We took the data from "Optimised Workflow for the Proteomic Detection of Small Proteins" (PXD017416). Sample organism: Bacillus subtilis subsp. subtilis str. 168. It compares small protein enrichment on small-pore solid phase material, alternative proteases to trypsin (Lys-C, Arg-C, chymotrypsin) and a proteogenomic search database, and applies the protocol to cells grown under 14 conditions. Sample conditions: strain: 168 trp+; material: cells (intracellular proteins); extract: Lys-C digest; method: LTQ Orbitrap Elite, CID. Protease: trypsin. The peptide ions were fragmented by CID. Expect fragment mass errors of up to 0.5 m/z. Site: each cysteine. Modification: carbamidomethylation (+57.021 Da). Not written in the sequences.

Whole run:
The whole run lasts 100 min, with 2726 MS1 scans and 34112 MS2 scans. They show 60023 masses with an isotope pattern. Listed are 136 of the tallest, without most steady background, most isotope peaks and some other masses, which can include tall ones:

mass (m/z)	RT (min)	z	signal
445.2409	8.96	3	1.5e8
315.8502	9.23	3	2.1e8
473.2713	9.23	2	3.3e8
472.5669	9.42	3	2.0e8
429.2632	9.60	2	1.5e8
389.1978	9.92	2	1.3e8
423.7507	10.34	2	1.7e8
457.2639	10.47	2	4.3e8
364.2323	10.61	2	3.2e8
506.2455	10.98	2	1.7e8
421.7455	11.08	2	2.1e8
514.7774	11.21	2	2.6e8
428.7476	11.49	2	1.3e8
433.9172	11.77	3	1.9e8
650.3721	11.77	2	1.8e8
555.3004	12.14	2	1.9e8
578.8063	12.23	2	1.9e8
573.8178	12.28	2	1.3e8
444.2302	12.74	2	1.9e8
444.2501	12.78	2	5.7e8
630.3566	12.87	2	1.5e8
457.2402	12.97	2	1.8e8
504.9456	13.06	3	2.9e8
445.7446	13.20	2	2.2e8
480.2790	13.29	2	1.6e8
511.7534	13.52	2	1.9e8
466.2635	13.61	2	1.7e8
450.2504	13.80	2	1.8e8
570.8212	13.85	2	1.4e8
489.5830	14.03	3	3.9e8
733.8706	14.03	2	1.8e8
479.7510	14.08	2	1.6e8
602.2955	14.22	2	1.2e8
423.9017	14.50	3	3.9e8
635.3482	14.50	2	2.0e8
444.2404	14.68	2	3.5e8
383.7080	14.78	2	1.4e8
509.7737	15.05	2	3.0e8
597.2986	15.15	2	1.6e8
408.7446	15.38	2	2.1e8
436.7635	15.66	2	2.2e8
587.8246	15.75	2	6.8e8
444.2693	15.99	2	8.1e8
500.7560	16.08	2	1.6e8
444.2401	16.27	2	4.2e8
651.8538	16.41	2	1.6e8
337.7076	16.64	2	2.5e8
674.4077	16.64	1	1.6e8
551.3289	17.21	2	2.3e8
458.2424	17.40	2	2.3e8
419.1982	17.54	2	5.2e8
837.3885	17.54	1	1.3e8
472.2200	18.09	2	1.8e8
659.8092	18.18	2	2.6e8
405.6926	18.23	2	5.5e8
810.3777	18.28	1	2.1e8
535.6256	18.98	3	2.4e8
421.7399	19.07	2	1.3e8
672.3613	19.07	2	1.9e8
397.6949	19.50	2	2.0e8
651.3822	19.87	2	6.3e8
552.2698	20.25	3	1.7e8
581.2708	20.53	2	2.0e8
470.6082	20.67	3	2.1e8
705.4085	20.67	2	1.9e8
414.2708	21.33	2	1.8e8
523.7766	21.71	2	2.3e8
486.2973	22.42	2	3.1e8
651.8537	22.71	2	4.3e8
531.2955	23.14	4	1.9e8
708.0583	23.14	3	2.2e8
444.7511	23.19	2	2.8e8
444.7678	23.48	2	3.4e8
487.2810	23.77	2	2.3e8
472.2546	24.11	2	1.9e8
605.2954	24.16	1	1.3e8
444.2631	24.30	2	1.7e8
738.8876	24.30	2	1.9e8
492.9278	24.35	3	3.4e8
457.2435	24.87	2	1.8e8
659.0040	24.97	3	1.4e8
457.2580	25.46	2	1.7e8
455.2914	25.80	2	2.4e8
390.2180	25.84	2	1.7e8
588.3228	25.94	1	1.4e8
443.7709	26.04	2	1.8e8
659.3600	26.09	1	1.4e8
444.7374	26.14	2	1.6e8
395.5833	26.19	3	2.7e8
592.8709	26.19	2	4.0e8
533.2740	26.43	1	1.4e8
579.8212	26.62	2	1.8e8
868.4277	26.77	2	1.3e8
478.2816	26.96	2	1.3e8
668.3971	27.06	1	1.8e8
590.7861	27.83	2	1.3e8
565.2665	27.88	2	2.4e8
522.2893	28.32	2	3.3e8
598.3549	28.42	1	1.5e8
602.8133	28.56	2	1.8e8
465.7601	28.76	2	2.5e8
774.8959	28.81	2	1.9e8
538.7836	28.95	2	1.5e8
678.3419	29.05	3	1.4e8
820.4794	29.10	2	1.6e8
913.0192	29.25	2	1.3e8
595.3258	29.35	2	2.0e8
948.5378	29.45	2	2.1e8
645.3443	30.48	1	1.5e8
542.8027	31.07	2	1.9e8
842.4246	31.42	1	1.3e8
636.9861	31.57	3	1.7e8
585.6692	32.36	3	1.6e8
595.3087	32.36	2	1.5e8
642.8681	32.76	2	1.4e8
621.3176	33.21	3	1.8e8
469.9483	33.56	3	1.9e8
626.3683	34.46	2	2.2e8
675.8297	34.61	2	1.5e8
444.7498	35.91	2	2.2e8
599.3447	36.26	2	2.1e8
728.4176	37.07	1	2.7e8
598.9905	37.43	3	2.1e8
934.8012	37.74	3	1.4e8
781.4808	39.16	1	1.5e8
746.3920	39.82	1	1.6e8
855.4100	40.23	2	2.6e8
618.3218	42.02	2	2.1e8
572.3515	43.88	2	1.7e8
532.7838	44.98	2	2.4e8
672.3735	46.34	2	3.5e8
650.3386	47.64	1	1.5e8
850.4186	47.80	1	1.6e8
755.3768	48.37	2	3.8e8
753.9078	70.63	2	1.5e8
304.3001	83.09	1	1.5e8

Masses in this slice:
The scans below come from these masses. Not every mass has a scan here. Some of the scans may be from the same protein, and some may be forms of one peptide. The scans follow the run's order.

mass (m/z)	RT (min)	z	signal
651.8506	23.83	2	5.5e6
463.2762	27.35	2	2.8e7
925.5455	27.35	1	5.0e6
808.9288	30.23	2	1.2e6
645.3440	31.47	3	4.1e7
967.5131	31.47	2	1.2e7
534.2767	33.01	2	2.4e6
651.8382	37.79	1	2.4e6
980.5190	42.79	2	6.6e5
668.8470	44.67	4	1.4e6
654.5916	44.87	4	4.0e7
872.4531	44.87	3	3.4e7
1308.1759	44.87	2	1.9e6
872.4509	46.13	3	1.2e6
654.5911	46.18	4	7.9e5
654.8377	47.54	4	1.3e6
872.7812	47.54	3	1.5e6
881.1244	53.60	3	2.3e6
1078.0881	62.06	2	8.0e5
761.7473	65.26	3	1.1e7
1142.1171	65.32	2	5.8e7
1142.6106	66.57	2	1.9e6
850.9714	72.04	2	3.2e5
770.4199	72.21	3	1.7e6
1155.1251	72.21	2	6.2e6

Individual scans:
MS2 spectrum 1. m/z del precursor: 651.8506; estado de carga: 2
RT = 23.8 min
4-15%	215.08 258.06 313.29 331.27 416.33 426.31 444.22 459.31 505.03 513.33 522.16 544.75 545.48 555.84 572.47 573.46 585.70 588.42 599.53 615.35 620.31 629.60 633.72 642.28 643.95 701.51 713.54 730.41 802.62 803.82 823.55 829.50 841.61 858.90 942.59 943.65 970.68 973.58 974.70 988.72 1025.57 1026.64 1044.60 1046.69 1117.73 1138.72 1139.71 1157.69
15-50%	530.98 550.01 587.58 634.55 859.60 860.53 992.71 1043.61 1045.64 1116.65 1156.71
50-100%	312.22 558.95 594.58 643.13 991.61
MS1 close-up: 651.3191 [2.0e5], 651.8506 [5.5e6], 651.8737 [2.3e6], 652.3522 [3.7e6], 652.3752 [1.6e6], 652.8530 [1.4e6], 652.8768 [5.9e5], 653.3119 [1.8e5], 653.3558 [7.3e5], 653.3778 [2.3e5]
Proposed sequence: SVAGEGTEIQAIK
Conf.: firm, 99%
Protein: Serine/threonine-protein kinase RsbT (rsbT, P42411)
Peak annotations:
331.27: y3
416.33: a5
426.31: b5-H2O
444.22: b5
459.31: y4
550.01: y11-H2O(2+)
558.95: y11(2+)
572.47: y5
573.46: y5 13C
643.13: prec-H2O(2+)
701.51: y6
802.62: y7
803.82: y7 13C
841.61: y8-H2O
859.60: y8
860.53: y8 13C
970.68: y9-H2O
988.72: y9
1025.57: b11-H2O
1043.61: b11
1044.60: b11 13C
1045.64: y10
1046.69: y10 13C
1116.65: y11
1117.73: y11 13C
1138.72: b12-H2O
1156.71: b12
1157.69: b12 13C

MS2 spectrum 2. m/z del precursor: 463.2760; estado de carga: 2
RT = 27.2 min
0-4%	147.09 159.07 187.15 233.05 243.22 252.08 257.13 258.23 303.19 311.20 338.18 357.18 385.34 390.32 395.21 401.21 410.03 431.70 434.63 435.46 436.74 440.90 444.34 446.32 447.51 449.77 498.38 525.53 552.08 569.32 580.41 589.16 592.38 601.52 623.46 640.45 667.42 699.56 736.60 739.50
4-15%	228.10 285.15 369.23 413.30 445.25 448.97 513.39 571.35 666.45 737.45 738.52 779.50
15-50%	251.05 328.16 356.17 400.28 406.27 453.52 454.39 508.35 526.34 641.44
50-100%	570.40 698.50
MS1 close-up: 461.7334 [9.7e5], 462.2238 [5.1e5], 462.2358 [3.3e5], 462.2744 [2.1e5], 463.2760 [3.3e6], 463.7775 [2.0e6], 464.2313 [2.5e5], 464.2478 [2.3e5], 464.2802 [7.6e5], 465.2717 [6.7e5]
Proposed sequence: GGLGAGLPGVK
Conf.: firm, 99%
Protein: Serine/threonine-protein kinase RsbT (rsbT, P42411)
Peak annotations:
147.09: y1
228.10: b3
285.15: b4
338.18: b5-H2O
356.17: b5
357.18: b5 13C
395.21: b6-H2O
400.28: y4
401.21: y4 13C
406.27: y9(2+)
413.30: b6
454.39: prec-H2O(2+)
498.38: a7
508.35: b7-H2O
513.39: y5
526.34: b7
570.40: y6
571.35: y6 13C
641.44: y7
698.50: y8
699.56: y8 13C
779.50: b10

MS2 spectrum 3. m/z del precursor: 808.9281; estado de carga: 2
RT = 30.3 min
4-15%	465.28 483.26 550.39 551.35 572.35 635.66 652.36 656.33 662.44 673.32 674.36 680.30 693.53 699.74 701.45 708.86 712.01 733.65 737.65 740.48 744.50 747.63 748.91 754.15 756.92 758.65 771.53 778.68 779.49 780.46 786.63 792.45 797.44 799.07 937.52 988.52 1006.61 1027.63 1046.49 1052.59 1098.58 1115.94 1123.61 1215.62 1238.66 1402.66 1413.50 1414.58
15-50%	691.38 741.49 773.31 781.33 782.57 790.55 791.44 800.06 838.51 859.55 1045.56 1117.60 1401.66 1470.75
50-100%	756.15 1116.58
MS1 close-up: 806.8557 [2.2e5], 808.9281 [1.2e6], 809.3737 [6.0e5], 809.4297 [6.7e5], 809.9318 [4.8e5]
Against scan 1, this peptide measures about 314.15 Da heavier. Shared peaks include that scan's y6, y8, y9, y10 and y11. Moved by the same mass: that scan's b12 to 1470.75 (b15 here).
Proposed sequence: SLNSVAGEGTEIQAIK
Conf.: firm, 99%
Protein: Serine/threonine-protein kinase RsbT (rsbT, P42411)
Peak annotations:
483.26: b5-H2O
572.35: b6 or y5
701.45: y6
708.86: y14(2+)
797.44: b9-H2O
800.06: prec-H2O(2+)
859.55: y8
988.52: y9
1027.63: y10-H2O
1045.56: y10
1046.49: y10 13C
1098.58: y11-H2O
1116.58: y11
1117.60: y11 13C
1215.62: y12
1470.75: b15

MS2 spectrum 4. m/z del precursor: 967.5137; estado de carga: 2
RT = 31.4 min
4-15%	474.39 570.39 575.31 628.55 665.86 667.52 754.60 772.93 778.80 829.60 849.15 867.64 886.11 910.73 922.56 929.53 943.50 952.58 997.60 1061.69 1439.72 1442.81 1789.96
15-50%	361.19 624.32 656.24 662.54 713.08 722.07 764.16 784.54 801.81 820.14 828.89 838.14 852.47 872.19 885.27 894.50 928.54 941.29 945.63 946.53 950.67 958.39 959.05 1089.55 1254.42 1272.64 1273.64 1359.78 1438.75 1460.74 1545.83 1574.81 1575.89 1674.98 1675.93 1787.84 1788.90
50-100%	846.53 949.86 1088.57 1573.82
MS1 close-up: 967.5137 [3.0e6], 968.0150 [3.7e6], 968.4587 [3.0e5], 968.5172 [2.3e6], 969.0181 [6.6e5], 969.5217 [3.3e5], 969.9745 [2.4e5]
Proposed sequence: LRLLGACGSCPSSTITLK
Conf.: firm, 99%
Protein: Putative nitrogen fixation protein YutI (yutI, O32119)
Peak annotations:
361.19: y3
474.39: y4
575.31: y5
624.32: b6
662.54: y6
784.54: b7
838.14: b16(2+)
846.53: y8
894.50: b17(2+)
928.54: b9
958.39: prec-H2O(2+)
1088.57: b10
1089.55: b10 13C
1272.64: b12
1273.64: b12 13C
1359.78: b13
1438.75: y14
1439.72: y14 13C
1442.81: b14-H2O
1460.74: b14
1545.83: a15
1573.82: b15
1574.81: b15 13C
1674.98: b16
1675.93: b16 13C
1787.84: b17
1788.90: b17 13C

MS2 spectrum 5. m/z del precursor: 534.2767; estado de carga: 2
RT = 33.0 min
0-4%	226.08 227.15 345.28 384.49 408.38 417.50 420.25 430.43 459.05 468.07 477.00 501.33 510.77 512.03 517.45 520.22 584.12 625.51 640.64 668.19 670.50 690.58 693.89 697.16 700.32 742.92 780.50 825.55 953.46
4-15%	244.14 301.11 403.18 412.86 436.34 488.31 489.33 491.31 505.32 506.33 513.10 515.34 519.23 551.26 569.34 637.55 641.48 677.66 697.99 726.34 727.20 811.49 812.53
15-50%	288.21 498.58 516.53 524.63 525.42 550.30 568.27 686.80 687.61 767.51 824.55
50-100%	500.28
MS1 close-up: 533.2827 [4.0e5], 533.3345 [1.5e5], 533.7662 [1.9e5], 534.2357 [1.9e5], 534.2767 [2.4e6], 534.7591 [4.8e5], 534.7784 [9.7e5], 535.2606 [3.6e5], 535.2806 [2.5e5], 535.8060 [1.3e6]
Proposed sequence: DQGPGIPDIR
Conf.: firm, 99%
Protein: Serine/threonine-protein kinase RsbT (rsbT, P42411)
Peak annotations:
226.08: b2-H2O
227.15: b2-NH3
244.14: b2
288.21: y2
301.11: b3
403.18: y3
412.86: y8(2+)
500.28: y4
501.33: y4 13C
525.42: prec-H2O(2+)
550.30: b6-H2O
568.27: b6
569.34: b6 13C
767.51: y7
780.50: b8
824.55: y8
825.55: y8 13C

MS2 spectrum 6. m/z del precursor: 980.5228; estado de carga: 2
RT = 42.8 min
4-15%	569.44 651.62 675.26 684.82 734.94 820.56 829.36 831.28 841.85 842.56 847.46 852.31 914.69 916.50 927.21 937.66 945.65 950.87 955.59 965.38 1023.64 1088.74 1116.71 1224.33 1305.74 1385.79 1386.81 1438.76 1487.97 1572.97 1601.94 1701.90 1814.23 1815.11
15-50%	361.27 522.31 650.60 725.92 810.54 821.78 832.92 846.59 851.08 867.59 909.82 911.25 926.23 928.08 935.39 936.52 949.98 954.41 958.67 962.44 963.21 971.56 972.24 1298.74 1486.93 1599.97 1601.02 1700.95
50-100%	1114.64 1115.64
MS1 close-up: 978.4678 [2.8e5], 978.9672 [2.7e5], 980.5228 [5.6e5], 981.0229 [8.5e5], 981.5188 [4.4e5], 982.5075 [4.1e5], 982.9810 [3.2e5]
Relative to scan 4, the neutral mass is about 26.02 Da heavier. The peaks in common include scan 4's y3, y8 and y14. Moved by the same mass: scan 4's b6 to 650.60, b7 to 810.54, b9 to 954.41, b10 to 1114.64, b12 to 1298.74.
Proposed sequence: [+26.0157]-LRLLGACGSCPSSTITLK
Conf.: good, 85%
Next best: something unlisted [speculative, 15%]
Protein: Putative nitrogen fixation protein YutI (yutI, O32119)
Peak annotations:
361.27: y3
650.60: b6
651.62: b6 13C
810.54: b7
832.92: y16(2+)
846.59: y8
847.46: y8 13C
851.08: b16(2+)
867.59: b8
911.25: y17(2+)
954.41: b9
955.59: b9 13C
971.56: prec-H2O(2+)
1114.64: b10
1115.64: b10 13C
1298.74: b12
1385.79: b13
1386.81: b13 13C
1438.76: y14
1486.93: b14
1487.97: b14 13C
1599.97: b15
1601.02: b15 13C
1700.95: b16
1701.90: b16 13C

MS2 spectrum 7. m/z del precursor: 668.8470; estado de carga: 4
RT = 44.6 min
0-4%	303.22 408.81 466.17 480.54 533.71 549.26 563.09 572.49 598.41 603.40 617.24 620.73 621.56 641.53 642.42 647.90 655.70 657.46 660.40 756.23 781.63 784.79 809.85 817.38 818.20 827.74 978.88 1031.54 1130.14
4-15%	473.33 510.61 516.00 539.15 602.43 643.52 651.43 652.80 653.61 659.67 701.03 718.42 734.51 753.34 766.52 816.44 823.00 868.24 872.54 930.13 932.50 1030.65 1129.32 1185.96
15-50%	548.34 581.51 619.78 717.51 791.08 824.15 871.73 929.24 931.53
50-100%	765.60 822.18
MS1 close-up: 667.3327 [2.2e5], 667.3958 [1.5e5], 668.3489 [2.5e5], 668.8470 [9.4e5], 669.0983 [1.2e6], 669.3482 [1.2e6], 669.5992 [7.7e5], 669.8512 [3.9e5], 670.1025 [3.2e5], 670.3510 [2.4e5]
Proposed sequence: no reliable match

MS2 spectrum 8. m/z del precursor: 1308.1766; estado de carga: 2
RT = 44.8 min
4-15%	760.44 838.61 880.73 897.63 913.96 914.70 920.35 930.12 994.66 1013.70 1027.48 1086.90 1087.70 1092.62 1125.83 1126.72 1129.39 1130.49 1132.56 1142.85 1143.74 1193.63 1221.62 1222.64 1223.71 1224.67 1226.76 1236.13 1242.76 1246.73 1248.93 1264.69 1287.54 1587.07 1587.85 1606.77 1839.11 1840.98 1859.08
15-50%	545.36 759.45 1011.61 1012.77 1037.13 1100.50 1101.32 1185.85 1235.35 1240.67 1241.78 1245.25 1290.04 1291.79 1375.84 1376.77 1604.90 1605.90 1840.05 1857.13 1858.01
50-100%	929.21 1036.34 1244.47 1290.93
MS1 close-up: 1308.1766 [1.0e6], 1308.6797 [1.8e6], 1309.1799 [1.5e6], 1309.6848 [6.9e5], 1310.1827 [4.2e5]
Proposed sequence: LRPFLLRDGGDCELVDVDEGIVK
Conf.: firm, 99%
Protein: Putative nitrogen fixation protein YutI (yutI, O32119)
Peak annotations:
545.36: y5
759.45: y7
760.44: y7 13C
929.21: b16(2+)
994.66: b8-NH3
1011.61: b8
1012.77: b8 13C
1036.34: b18(2+)
1125.83: b10
1185.85: b21(2+)
1235.35: b22(2+)
1240.67: b11
1241.78: b11 13C
1375.84: y12
1376.77: y12 13C
1604.90: y15
1605.90: y15 13C
1857.13: b16
1858.01: b16 13C

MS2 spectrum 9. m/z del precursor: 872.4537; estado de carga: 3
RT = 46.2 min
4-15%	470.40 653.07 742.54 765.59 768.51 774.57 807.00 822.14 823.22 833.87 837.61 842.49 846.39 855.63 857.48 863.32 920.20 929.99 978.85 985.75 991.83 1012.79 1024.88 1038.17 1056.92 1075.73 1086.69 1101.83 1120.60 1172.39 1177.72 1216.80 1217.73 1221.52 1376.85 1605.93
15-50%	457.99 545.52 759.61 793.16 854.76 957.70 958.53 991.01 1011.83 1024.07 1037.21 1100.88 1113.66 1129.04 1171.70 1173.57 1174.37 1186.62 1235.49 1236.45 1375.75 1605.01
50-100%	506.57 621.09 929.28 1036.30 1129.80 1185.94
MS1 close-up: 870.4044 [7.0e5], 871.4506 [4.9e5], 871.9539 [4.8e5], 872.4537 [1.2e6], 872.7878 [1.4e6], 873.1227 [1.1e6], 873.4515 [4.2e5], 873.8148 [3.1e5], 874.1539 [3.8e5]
The same neutral mass as scan 8, in a different charge state. Recurring here: scan 8's b16(2+), b18(2+), b21(2+), b22(2+), y5, y7, y12 and y15.
Proposed sequence: LRPFLLRDGGDCELVDVDEGIVK
Conf.: firm, 99%
Protein: Putative nitrogen fixation protein YutI (yutI, O32119)
Peak annotations:
506.57: b8(2+)
545.52: y5
621.09: b11(2+)
653.07: b17(3+)
742.54: y7-NH3
759.61: y7
765.59: b13(2+) or y14-H2O(2+)
774.57: y14(2+)
822.14: b14(2+)
857.48: y8-NH3
920.20: b16-H2O(2+)
929.28: b16(2+)
978.85: b17(2+)
1011.83: b8
1012.79: b8 13C
1036.30: b18(2+)
1086.69: y10
1100.88: b19(2+)
1129.04: b20(2+)
1173.57: y21(2+)
1185.94: b21(2+)
1235.49: b22(2+)
1375.75: y12
1376.85: y12 13C
1605.01: y15
1605.93: y15 13C

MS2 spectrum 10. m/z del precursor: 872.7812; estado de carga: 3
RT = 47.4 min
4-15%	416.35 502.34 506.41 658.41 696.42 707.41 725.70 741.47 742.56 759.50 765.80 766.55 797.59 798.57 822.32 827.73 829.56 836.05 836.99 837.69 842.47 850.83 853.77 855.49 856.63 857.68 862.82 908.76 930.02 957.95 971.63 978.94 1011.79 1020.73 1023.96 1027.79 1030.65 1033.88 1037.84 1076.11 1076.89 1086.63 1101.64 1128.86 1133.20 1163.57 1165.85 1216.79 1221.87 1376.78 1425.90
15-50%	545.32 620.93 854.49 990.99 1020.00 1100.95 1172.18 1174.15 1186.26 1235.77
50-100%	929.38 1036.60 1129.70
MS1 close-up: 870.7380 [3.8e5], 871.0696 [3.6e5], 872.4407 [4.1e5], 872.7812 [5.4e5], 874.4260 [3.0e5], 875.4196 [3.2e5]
Proposed sequence: unknown

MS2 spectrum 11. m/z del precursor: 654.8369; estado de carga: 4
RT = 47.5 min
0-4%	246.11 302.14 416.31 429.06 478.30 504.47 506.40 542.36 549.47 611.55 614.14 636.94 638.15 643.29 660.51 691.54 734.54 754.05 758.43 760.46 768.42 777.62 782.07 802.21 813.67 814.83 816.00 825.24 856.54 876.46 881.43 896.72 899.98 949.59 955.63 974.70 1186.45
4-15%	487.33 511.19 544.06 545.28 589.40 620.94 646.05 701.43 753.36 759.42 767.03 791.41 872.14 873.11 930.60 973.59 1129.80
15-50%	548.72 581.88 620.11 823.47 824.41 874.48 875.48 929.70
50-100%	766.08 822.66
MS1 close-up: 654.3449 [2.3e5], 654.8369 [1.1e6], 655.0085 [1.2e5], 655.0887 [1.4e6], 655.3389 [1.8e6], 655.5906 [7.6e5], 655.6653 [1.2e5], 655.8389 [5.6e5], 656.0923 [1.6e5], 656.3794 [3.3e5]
Proposed sequence: LR[+0.9840]PFLLRDGGDCELVDVDEGIVK
Conf.: speculative, 20%
Next best: LRPFLLR[+0.9840]DGGDCELVDVDEGIVK [speculative, 15%]; something unlisted [fair, 65%]
Protein: Putative nitrogen fixation protein YutI (yutI, O32119), if the peptide is right
Peak annotations for the leading candidate:
246.11: y2
416.31: y4
487.33: y9(2+) or a4
544.06: y10(2+)
548.72: b14(3+)
581.88: b15(3+)
620.11: b16(3+) or y17-H2O(3+)
643.29: y6-NH3
759.42: y7
760.46: y7 13C
766.08: b13(2+)
791.41: b21(3+)
822.66: b14(2+)
856.54: y8-H2O
872.14: b15(2+)
874.48: y8
875.48: y8 13C
929.70: b16(2+)
973.59: y9
974.70: y9 13C
1129.80: b20(2+)

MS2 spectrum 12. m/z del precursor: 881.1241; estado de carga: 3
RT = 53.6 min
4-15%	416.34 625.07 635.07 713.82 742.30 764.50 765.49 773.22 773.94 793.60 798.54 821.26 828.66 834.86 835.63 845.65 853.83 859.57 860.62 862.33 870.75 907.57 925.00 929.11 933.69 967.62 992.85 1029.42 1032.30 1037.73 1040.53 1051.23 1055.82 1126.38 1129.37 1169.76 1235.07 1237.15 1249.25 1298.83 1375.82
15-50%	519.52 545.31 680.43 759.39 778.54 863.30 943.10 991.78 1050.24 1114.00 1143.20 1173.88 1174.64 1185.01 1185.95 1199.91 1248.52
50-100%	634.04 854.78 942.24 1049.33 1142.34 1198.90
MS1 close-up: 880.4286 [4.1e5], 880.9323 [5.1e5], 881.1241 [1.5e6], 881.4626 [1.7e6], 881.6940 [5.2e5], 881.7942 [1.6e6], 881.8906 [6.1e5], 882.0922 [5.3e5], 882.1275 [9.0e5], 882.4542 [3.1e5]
Against scan 9, this peptide measures about 26.01 Da heavier. Recurring here: that scan's y5, y7, y12 and y21(2+). Shifted by that mass, divided by the ion's charge: that scan's b8 to 1037.73, b11(2+) to 634.04, b16(2+) to 942.24, b17(2+) to 991.78, b18(2+) to 1049.33.
Proposed sequence: [+26.0157]-LRPFLLRDGGDCELVDVDEGIVK
Conf.: fair, 80%
Next best: something unlisted [speculative, 20%]
Protein: Putative nitrogen fixation protein YutI (yutI, O32119), if the peptide is right
Peak annotations:
416.34: y4
519.52: b8(2+) or b13(3+)
545.31: y5
625.07: b11-H2O(2+)
634.04: b11(2+)
713.82: b12(2+)
742.30: y7-NH3
759.39: y7
778.54: b13(2+)
834.86: b14(2+) or y22(3+)
942.24: b16(2+)
991.78: b17(2+)
1037.73: b8
1049.33: b18(2+)
1114.00: b19(2+)
1142.34: b20(2+)
1173.88: y21(2+)
1198.90: b21(2+)
1248.52: b22(2+)
1375.82: y12

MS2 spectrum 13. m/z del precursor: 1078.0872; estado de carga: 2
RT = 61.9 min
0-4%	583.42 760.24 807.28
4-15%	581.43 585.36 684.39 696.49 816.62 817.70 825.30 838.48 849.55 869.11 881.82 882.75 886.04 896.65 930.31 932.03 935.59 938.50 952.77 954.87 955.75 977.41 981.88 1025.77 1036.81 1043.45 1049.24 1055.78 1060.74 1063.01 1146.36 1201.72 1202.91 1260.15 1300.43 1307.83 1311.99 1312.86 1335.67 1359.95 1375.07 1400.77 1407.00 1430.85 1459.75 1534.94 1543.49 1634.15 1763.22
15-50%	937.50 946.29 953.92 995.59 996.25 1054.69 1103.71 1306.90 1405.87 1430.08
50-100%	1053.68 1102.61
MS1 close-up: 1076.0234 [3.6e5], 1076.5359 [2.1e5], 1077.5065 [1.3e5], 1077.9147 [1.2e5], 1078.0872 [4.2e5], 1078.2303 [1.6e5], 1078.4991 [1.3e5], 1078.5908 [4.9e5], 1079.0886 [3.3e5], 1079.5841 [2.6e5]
Proposed sequence: IERALLEEVPGVVEVEQVF
Conf.: firm, 99%
Protein: Putative nitrogen fixation protein YutI (yutI, O32119)
Peak annotations:
583.42: b5
696.49: b6
849.55: y7
937.50: b8-NH3
938.50: b8-NH3 13C
946.29: b17(2+)
995.59: b18(2+)
1025.77: a9
1053.68: b9
1054.69: b9 13C
1102.61: y10
1103.71: y10 13C
1201.72: y11
1202.91: y11 13C
1306.90: b12
1307.83: b12 13C
1405.87: b13
1407.00: b13 13C
1459.75: y13
1534.94: b14

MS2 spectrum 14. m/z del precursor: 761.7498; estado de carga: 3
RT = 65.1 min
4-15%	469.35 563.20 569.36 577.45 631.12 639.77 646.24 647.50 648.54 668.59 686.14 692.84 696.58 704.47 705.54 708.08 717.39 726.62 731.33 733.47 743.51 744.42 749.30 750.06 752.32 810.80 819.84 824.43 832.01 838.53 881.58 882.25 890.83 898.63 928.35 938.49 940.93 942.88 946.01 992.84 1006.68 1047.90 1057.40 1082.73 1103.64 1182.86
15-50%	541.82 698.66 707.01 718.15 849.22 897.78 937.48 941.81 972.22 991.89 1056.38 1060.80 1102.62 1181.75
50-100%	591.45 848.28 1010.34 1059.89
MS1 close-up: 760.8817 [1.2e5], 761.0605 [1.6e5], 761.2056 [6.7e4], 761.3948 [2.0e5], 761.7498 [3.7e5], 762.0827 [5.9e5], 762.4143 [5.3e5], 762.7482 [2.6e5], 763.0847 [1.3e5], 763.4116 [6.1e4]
Against scan 13, this peptide measures about 128.07 Da heavier. The peaks in common include that scan's y10. Moved by the same mass, divided by the ion's charge: that scan's b6 to 824.43 (b8 here), b9 to 1181.75 (b11 here), b17(2+) to 1010.34 (b19(2+) here), b18(2+) to 1059.89 (b20(2+) here).
Proposed sequence: AGIERALLEEVPGVVEVEQVF
Conf.: good, 90%
Protein: Putative nitrogen fixation protein YutI (yutI, O32119)
Peak annotations:
541.82: b10(2+)
591.45: b11(2+)
639.77: b12(2+)
668.59: b13(2+)
718.15: b14(2+)
824.43: b8
832.01: b16(2+)
881.58: b17(2+)
946.01: b18(2+)
1010.34: b19(2+)
1059.89: b20(2+)
1082.73: b10
1102.62: y10
1103.64: y10 13C
1181.75: b11
1182.86: b11 13C

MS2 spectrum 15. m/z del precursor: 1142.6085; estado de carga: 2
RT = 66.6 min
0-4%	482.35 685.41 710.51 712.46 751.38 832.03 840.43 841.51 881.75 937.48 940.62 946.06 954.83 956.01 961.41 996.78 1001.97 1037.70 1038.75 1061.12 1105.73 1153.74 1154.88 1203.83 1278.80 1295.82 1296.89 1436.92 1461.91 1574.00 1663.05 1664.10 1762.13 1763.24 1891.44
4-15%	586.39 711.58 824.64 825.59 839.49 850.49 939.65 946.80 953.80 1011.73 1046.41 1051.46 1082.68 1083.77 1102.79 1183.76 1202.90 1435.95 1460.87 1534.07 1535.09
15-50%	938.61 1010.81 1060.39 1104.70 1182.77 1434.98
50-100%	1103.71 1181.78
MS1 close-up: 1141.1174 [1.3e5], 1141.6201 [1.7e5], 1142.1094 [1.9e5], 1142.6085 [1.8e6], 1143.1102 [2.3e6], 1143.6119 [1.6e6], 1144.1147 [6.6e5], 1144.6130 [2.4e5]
Compared with scan 14, this peptide measures about 0.97 Da heavier. Shared peaks include that scan's b8, b10, b11, b19(2+) and b20(2+).
Proposed sequence: AGIERALLEEVPGVVEVEQ[+0.9840]VF
Conf.: firm, 98%
Protein: Putative nitrogen fixation protein YutI (yutI, O32119)
Peak annotations:
711.58: b7
712.46: b7 13C
751.38: y6
824.64: b8
825.59: b8 13C
850.49: y7
953.80: b9
954.83: b9 13C
1010.81: b19(2+)
1060.39: b20(2+)
1082.68: b10
1083.77: b10 13C
1103.71: y10
1104.70: y10 13C
1181.78: b11
1182.77: b11 13C
1202.90: y11
1203.83: y11 13C
1278.80: b12
1434.98: b14
1435.95: b14 13C
1460.87: y13
1461.91: y13 13C
1534.07: b15
1535.09: b15 13C
1574.00: y14
1663.05: b16
1664.10: b16 13C
1762.13: b17
1763.24: b17 13C

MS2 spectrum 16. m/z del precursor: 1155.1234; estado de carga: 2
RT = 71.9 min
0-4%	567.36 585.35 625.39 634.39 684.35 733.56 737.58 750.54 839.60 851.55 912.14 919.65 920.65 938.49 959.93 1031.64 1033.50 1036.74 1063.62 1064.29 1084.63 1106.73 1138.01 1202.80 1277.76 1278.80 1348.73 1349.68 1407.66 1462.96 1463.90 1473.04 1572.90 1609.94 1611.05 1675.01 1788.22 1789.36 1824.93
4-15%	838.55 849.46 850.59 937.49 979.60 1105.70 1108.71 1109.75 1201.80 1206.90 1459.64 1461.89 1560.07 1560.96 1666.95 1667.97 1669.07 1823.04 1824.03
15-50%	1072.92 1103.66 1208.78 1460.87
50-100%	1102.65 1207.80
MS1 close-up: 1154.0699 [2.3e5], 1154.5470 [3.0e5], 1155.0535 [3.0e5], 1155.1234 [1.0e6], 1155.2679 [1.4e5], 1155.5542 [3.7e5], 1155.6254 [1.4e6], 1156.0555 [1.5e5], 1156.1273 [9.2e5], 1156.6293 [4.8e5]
Compared with scan 14, the neutral mass is about 26.00 Da heavier. Shared peaks include scan 14's y10. Moved by the same mass, divided by the ion's charge: that scan's b8 to 850.59, b10 to 1108.71, b11 to 1207.80, b20(2+) to 1072.92.
Proposed sequence: [+26.0157]-AGIERALLEEVPGVVEVEQVF
Conf.: good, 85%
Next best: something unlisted [speculative, 15%]
Protein: Putative nitrogen fixation protein YutI (yutI, O32119)
Peak annotations:
750.54: y6
849.46: y7
850.59: b8
851.55: b8 13C
979.60: b9
1072.92: b20(2+)
1084.63: y10-H2O
1102.65: y10
1103.66: y10 13C
1108.71: b10
1109.75: b10 13C
1201.80: y11
1202.80: y11 13C
1207.80: b11
1208.78: b11 13C
1460.87: b14
1461.89: b14 13C
1560.07: b15
1560.96: b15 13C

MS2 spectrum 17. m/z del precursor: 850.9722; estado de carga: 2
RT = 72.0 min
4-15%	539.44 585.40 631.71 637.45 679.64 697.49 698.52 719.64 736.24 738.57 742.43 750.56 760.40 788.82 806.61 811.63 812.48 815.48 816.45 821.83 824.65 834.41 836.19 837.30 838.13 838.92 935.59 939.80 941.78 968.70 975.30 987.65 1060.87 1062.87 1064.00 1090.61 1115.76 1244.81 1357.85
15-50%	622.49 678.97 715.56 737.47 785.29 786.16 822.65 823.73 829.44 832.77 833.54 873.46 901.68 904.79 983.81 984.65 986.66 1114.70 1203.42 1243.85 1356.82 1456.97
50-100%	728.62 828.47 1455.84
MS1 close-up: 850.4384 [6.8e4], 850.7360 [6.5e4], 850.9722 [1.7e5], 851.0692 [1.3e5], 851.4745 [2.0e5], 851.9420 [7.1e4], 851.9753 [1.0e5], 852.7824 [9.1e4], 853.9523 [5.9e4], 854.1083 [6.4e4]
Proposed sequence: IITTSDEILQELVNL
Conf.: firm, 99%
Protein: Flagellar basal-body rod protein FlgG (flgG, P23446)
Peak annotations:
697.49: y6-H2O
698.52: y6-NH3
715.56: y6
742.43: b7-H2O
760.40: b7
828.47: y7
829.44: y7 13C
873.46: b8
941.78: y8
968.70: b9-H2O
986.66: b9
987.65: b9 13C
1114.70: b10
1115.76: b10 13C
1243.85: b11
1244.81: b11 13C
1356.82: b12
1357.85: b12 13C
1455.84: b13
1456.97: b13 13C

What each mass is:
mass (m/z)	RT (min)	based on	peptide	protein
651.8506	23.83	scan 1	SVAGEGTEIQAIK	rsbT
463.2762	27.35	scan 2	GGLGAGLPGVK	rsbT
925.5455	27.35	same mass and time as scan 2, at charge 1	GGLGAGLPGVK	rsbT
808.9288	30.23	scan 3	SLNSVAGEGTEIQAIK	rsbT
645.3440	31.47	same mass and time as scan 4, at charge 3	LRLLGACGSCPSSTITLK	yutI
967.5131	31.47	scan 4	LRLLGACGSCPSSTITLK	yutI
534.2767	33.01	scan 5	DQGPGIPDIR	rsbT
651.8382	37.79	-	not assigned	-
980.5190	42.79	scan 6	[+26.0157]-LRLLGACGSCPSSTITLK	yutI
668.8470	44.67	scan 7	not assigned	-
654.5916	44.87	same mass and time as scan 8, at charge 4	LRPFLLRDGGDCELVDVDEGIVK	yutI
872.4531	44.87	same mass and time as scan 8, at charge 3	LRPFLLRDGGDCELVDVDEGIVK	yutI
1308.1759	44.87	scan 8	LRPFLLRDGGDCELVDVDEGIVK	yutI
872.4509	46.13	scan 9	LRPFLLRDGGDCELVDVDEGIVK	yutI
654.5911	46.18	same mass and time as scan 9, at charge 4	LRPFLLRDGGDCELVDVDEGIVK	yutI
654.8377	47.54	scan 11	LR[+0.9840]PFLLRDGGDCELVDVDEGIVK (only a guess)	yutI, if the peptide is right
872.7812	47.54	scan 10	not assigned	-
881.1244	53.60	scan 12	[+26.0157]-LRPFLLRDGGDCELVDVDEGIVK (uncertain)	yutI, if the peptide is right
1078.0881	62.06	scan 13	IERALLEEVPGVVEVEQVF	yutI
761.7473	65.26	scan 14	AGIERALLEEVPGVVEVEQVF	yutI
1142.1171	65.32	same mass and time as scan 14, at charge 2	AGIERALLEEVPGVVEVEQVF	yutI
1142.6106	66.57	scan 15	AGIERALLEEVPGVVEVEQ[+0.9840]VF	yutI
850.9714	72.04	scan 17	IITTSDEILQELVNL	flgG
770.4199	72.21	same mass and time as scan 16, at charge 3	[+26.0157]-AGIERALLEEVPGVVEVEQVF	yutI
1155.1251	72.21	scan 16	[+26.0157]-AGIERALLEEVPGVVEVEQVF	yutI

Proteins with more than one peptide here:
- Scans 1, 2, 3 and 5: 4 peptides of Serine/threonine-protein kinase RsbT (rsbT, P42411). These scans cover residues 78-87, 98-108 and 115-130 of its 133 residues.
- Scans 4, 6, 8, 9, 13, 14, 15 and 16: 4 peptides of Putative nitrogen fixation protein YutI (yutI, O32119). These scans cover residues 50-111 of its 111 residues. Scans 11 and 12 may belong here too.